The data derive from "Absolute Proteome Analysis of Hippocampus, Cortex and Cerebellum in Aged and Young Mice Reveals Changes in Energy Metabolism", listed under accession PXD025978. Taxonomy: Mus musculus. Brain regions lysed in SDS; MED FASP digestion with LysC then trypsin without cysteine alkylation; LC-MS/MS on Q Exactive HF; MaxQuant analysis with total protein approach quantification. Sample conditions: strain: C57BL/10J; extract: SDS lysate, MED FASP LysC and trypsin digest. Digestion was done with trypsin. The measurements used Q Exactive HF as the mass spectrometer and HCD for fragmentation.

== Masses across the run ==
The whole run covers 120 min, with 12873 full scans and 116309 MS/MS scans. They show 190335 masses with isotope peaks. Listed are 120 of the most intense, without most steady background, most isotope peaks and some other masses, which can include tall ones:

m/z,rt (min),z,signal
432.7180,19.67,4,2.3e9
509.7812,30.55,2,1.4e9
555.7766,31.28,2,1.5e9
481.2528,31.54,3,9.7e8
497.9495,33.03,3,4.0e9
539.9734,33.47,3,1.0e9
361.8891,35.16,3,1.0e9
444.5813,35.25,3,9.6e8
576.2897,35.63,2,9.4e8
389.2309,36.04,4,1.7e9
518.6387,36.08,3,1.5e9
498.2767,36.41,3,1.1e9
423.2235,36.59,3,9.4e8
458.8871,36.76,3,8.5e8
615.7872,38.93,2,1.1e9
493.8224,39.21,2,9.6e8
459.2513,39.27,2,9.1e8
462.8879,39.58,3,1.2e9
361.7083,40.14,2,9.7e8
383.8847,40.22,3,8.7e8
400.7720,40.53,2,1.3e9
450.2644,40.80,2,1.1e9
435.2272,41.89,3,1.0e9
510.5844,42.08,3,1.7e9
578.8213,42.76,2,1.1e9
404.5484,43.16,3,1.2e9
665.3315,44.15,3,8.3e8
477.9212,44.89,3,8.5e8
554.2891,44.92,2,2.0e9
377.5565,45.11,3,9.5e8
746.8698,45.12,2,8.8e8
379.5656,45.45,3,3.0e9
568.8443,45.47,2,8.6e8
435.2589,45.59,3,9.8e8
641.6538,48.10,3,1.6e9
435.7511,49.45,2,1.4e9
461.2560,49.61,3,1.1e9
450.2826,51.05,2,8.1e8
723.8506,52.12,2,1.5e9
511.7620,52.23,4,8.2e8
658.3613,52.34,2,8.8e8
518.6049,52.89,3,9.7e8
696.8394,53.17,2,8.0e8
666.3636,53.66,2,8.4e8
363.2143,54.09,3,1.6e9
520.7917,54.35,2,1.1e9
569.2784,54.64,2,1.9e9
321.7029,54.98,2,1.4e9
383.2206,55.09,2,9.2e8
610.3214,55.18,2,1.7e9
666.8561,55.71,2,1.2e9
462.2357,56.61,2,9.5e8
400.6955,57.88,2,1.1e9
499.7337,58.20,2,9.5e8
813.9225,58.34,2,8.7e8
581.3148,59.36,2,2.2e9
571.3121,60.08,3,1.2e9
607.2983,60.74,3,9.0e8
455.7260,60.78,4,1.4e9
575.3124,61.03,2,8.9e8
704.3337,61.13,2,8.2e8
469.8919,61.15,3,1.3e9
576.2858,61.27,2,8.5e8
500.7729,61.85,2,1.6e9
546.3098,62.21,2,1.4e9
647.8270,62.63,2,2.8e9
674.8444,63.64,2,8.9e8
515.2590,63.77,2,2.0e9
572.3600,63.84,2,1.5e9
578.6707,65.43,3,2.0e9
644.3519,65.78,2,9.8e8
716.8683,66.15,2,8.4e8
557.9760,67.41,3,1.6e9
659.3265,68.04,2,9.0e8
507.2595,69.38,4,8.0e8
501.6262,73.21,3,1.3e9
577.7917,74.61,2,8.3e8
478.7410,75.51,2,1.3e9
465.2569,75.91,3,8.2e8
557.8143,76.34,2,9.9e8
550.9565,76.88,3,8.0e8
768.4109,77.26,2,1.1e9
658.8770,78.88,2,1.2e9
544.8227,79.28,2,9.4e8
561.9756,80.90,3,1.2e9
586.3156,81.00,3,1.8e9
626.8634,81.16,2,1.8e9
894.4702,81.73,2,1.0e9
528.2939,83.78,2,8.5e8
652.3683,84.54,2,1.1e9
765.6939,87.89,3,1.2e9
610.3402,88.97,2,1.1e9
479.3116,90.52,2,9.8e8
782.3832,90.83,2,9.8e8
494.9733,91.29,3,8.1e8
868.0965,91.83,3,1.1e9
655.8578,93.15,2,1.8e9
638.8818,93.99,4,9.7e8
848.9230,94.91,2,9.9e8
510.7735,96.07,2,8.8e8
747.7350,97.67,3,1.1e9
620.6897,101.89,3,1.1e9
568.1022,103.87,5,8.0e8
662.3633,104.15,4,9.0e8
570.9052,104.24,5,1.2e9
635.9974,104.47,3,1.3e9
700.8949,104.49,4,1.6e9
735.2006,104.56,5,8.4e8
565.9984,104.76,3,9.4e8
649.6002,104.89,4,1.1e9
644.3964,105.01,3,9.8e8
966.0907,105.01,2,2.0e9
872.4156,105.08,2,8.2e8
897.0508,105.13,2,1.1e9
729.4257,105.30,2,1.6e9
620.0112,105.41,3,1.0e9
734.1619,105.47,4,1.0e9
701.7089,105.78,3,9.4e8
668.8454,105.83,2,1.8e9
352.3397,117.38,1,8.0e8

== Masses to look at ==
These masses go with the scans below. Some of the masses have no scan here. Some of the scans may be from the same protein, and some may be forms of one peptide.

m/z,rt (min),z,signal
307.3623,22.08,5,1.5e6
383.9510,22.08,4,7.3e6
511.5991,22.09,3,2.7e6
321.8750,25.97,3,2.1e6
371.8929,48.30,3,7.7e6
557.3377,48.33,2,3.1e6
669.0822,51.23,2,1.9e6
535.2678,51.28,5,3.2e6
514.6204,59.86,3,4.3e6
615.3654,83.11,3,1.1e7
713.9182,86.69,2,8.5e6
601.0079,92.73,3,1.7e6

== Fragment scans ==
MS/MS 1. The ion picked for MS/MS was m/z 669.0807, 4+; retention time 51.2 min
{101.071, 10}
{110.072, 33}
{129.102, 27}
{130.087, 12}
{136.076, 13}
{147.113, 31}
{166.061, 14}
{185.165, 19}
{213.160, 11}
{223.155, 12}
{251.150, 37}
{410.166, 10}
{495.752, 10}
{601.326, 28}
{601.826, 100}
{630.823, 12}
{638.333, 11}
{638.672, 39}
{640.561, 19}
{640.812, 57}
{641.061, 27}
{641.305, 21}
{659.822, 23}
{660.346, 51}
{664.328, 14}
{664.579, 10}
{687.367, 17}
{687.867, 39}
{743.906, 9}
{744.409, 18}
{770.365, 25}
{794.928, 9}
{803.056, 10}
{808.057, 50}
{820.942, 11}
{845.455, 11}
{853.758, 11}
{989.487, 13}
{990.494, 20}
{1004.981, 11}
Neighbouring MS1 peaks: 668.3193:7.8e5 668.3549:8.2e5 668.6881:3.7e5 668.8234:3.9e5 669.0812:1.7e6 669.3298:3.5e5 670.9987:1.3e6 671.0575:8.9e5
What it could be:
1) LHIHFDRIDRNEVPEEQEHMK isolated at M+1, toss-up
2) LHIHFDRIDRN(+0.98)EVPEEQEHMK, long shot
Deamidation and a 13C precursor both add about 1 Da.
Fragment annotation (best match): 147.113 y1, 770.365 y18+++, 808.057 y19+++, 640.561 y20++++, 251.150 b2, 129.102 y1-H2O, 130.087 y1-NH3, 223.155 a2, 664.328 p-H2O++++, 664.579 p-NH3++++, 101.071 imm(Q), 110.072 imm(H), 640.812 y20++++ isotope, 641.061 y20++++ 2nd isotope

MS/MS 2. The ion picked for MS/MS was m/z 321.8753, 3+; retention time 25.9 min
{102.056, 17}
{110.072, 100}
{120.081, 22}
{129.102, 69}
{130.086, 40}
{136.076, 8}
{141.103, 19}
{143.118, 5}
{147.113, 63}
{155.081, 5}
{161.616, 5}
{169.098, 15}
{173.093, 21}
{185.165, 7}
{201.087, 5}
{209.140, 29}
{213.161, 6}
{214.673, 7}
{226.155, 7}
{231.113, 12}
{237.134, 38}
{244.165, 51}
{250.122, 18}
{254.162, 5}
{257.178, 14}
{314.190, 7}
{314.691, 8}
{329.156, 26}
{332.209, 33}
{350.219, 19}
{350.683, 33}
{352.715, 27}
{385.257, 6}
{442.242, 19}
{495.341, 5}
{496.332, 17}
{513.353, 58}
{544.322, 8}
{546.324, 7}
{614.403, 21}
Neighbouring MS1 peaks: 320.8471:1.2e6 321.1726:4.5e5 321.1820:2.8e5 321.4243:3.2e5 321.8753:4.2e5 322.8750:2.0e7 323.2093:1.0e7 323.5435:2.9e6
What it could be:
1) HVLTPRIK, near certain
Fragment annotation: 147.113 y1, 513.353 y4, 257.178 y4++, 614.403 y5, 237.134 b2, 350.219 b3, 352.715 b6++, 129.102 y1-H2O, 130.086 y1-NH3, 495.341 y4-H2O, 496.332 y4-NH3, 332.209 b3-H2O, 209.140 a2, 185.165 internal-VL-CO, 213.161 internal-VL, 254.162 internal-PR, 110.072 imm(H)

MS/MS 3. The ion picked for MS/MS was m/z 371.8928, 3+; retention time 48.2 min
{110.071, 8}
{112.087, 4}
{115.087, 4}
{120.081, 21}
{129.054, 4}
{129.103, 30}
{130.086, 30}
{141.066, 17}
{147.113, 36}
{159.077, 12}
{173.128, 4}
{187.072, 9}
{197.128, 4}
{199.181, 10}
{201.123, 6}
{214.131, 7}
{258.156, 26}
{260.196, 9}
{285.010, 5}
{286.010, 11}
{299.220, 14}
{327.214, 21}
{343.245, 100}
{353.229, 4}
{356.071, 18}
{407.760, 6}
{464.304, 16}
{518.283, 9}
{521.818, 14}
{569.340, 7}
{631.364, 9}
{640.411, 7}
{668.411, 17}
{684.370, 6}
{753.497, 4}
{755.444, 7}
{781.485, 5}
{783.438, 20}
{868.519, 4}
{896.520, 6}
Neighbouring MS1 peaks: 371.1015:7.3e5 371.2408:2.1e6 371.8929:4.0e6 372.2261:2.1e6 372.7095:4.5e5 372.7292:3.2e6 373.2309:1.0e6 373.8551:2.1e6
What it could be:
1) ADLVREAVIK, near certain
Fragment annotation: 147.113 y1, 260.196 y2, 407.760 y7++, 464.304 y8++, 521.818 y9++, 187.072 b2, 684.370 b6, 129.103 y1-H2O, 130.086 y1-NH3, 159.077 a2, 112.087 imm(R-NH3)

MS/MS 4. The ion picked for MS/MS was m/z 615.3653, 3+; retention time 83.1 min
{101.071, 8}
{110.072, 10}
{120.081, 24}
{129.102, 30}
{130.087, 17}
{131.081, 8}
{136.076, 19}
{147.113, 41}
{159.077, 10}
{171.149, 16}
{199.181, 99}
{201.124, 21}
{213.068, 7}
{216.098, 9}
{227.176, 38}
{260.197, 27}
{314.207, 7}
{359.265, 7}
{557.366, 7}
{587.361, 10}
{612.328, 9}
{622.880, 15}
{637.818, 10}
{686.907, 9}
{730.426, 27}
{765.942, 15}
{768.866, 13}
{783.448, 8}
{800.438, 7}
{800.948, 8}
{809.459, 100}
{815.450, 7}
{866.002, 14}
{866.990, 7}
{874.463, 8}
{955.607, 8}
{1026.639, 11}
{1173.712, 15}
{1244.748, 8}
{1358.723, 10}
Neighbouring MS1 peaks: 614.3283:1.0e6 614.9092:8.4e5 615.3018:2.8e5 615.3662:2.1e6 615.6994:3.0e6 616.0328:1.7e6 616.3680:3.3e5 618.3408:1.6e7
What it could be:
1) LLSASQAFAAQRGLAVLK, near certain
Fragment annotation: 147.113 y1, 260.197 y2, 359.265 y3, 955.607 y9, 1026.639 y10, 1173.712 y11, 587.361 y11++, 1244.748 y12, 622.880 y12++, 686.907 y13++, 730.426 y14++, 765.942 y15++, 809.459 y16++, 866.002 y17++, 227.176 b2, 314.207 b3, 129.102 y1-H2O, 130.087 y1-NH3, 800.948 y16-NH3++, 800.438 b8-H2O, 199.181 a2, 131.081 internal-SA-CO, 159.077 internal-SA, 201.124 internal-LS, 216.098 internal-SQ, 101.071 imm(Q), 120.081 imm(F)

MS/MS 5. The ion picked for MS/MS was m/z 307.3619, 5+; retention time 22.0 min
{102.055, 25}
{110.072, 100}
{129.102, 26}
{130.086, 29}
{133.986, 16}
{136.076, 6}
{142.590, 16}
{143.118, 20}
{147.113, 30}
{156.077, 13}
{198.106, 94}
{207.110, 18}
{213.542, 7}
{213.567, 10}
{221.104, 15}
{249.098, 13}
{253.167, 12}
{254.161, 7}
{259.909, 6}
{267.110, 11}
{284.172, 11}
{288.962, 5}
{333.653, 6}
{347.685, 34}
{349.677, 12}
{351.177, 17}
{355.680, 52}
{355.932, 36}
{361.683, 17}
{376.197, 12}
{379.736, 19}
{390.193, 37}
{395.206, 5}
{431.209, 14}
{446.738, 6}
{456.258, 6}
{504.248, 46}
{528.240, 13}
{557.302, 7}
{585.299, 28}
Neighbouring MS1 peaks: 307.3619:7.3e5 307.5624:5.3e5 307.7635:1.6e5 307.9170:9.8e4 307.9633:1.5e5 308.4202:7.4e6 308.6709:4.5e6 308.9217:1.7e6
What it could be:
1) LLREGEHGLDEHK, near certain
Fragment annotation: 147.113 y1, 284.172 y2, 142.590 y2++, 207.110 y3++, 528.240 y4, 349.677 y6++, 446.738 b8++, 129.102 y1-H2O, 130.086 y1-NH3, 395.206 y3-H2O, 198.106 y3-H2O++, 456.258 internal-LREG, 102.055 imm(E), 110.072 imm(H)

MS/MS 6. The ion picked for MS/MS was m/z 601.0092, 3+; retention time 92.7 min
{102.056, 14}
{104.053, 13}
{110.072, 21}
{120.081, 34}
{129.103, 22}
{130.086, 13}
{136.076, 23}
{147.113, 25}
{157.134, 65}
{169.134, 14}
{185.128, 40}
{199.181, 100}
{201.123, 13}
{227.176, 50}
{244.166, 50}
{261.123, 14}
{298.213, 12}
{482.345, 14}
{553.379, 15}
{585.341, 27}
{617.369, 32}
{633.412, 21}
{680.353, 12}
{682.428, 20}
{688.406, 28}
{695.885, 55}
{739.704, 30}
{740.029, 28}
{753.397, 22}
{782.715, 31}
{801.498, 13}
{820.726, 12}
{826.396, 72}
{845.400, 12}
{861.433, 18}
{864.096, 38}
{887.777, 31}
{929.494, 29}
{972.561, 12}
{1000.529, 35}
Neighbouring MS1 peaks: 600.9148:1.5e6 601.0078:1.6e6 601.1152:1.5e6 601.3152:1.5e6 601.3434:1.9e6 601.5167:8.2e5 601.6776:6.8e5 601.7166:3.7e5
What it could be:
1) RLLVAESCGALAPYLPK, near certain
Fragment annotation: 147.113 y1, 244.166 y2, 617.369 y5, 688.406 y6, 801.498 y7, 482.345 b4, 553.379 b5, 682.428 b6, 929.494 b9, 1000.529 b10, 129.103 y1-H2O, 130.086 y1-NH3, 102.056 imm(E), 136.076 imm(Y)

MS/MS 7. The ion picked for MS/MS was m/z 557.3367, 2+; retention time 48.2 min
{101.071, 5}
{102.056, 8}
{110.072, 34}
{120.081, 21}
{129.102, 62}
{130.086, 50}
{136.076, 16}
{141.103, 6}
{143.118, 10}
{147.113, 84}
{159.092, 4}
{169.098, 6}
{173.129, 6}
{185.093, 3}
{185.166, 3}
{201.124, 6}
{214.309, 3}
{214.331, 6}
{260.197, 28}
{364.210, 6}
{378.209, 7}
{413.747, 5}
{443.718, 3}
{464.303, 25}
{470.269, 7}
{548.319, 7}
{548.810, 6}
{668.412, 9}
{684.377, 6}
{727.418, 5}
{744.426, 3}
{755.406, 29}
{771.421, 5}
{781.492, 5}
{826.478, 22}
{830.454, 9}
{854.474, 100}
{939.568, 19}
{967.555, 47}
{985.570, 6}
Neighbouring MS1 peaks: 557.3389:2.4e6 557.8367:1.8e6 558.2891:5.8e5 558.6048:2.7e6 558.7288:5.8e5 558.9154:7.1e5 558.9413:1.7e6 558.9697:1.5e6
Same neutral mass as scan 3, at another charge and at about the same time. Recurring here: scan 3's y1, y2 and y8++.
What it could be:
1) ADLVREAVIK, near certain
Fragment annotation: 147.113 y1, 260.197 y2, 464.303 y8++, 755.406 b7, 378.209 b7++, 854.474 b8, 967.555 b9, 129.102 y1-H2O, 130.086 y1-NH3, 826.478 a8, 939.568 a9, 102.056 imm(E)

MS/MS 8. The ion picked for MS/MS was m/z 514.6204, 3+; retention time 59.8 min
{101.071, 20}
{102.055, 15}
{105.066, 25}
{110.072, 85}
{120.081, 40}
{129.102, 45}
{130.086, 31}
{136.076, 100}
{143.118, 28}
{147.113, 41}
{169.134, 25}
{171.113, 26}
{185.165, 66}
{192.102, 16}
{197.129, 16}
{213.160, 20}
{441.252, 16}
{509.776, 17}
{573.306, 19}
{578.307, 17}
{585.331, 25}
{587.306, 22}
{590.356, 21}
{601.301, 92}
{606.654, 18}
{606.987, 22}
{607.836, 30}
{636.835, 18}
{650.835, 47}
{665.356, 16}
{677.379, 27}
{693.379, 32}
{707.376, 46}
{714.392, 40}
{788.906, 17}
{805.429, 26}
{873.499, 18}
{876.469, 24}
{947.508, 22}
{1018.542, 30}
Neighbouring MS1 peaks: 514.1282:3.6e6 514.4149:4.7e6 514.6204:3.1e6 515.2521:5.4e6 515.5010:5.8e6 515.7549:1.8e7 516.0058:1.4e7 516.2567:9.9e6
What it could be:
1) LVDPVAAAGGPGSRFK, very likely
Fragment annotation: 147.113 y1, 805.429 y8, 876.469 y9, 947.508 y10, 1018.542 y11, 509.776 y11++, 607.836 y13++, 665.356 y14++, 213.160 b2, 129.102 y1-H2O, 130.086 y1-NH3, 185.165 a2, 120.081 imm(F)

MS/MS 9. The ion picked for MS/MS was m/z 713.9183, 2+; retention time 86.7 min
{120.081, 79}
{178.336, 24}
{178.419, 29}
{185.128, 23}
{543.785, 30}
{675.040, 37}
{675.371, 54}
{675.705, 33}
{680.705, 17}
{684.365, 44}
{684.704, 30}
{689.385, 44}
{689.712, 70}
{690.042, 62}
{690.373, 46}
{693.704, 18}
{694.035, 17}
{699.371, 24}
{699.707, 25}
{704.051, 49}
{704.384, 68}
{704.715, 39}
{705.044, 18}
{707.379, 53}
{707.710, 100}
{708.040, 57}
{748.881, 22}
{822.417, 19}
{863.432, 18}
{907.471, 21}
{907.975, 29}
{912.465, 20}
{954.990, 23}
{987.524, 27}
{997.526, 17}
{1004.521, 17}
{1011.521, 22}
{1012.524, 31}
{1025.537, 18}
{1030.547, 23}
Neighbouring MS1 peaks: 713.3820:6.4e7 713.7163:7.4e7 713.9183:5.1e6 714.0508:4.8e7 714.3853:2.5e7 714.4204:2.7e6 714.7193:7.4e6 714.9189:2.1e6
What it could be:
1) LALVNNLQIVDSK, very likely
Fragment annotation: 689.385 y6, 1030.547 y9, 185.128 b2, 1012.524 y9-H2O

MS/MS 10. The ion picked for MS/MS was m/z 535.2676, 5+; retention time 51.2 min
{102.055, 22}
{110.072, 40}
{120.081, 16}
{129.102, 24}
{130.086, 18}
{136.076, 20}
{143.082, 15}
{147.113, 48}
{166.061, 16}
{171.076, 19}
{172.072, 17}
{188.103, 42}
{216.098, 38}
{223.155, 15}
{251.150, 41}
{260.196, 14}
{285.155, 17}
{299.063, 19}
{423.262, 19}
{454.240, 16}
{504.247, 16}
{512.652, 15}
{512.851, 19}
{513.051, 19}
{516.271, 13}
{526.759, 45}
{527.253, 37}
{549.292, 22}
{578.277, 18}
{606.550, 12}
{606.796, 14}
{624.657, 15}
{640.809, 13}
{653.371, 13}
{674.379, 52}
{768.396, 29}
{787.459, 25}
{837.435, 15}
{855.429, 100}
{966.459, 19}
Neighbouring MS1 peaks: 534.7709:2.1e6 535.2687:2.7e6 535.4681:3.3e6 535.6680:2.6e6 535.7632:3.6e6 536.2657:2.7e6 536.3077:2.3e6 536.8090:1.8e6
What it could be:
1) LHIHFDRIDRNEVPEEQEHMK, very likely
Fragment annotation: 147.113 y1, 512.652 y20^5, 251.150 b2, 516.271 b12+++, 549.292 b13+++, 624.657 b15+++, 129.102 y1-H2O, 130.086 y1-NH3, 223.155 a2, 102.055 imm(E), 110.072 imm(H), 120.081 imm(F), 512.851 y20^5 isotope, 513.051 y20^5 2nd isotope
Probable second peptide in the scan: NTSDMVYLK, 2+, precursor 535.76. Ions: 216.098 b2, 260.196 y2, 423.262 y3, 653.371 y5, 768.396 y6, 855.429 y7

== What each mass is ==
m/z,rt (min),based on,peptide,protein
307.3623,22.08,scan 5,LLREGEHGLDEHK,Relch
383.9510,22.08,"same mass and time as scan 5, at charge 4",LLREGEHGLDEHK,Relch
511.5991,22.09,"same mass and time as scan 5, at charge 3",LLREGEHGLDEHK,Relch
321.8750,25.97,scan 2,HVLTPRIK,Agpat5
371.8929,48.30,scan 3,ADLVREAVIK,Relch
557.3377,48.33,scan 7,ADLVREAVIK,Relch
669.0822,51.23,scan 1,LHIHFDRIDRNEVPEEQEHMK isolated at M+1 (only a guess),"Agpat5, if the peptide is right"
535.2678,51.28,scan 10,LHIHFDRIDRNEVPEEQEHMK,Agpat5
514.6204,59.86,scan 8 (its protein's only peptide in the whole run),LVDPVAAAGGPGSRFK,Cd2bp2 (rests on one peptide)
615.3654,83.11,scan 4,LLSASQAFAAQRGLAVLK,Agpat5
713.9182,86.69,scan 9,LALVNNLQIVDSK,Relch
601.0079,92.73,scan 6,RLLVAESCGALAPYLPK,Relch

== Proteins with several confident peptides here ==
- Scans 2, 4 and 10: 3 peptides of 1-acyl-sn-glycerol-3-phosphate acyltransferase epsilon (Agpat5, Q9D1E8). These scans cover residues 184-209 and 259-279 of its 365 residues. Scan 1 may belong here too.
- Scans 3, 5, 6, 7 and 9: 4 peptides of RAB11-binding protein RELCH (Relch, Q148V7). These scans cover residues 617-633, 653-662, 732-744 and 1093-1105 of its 1216 residues.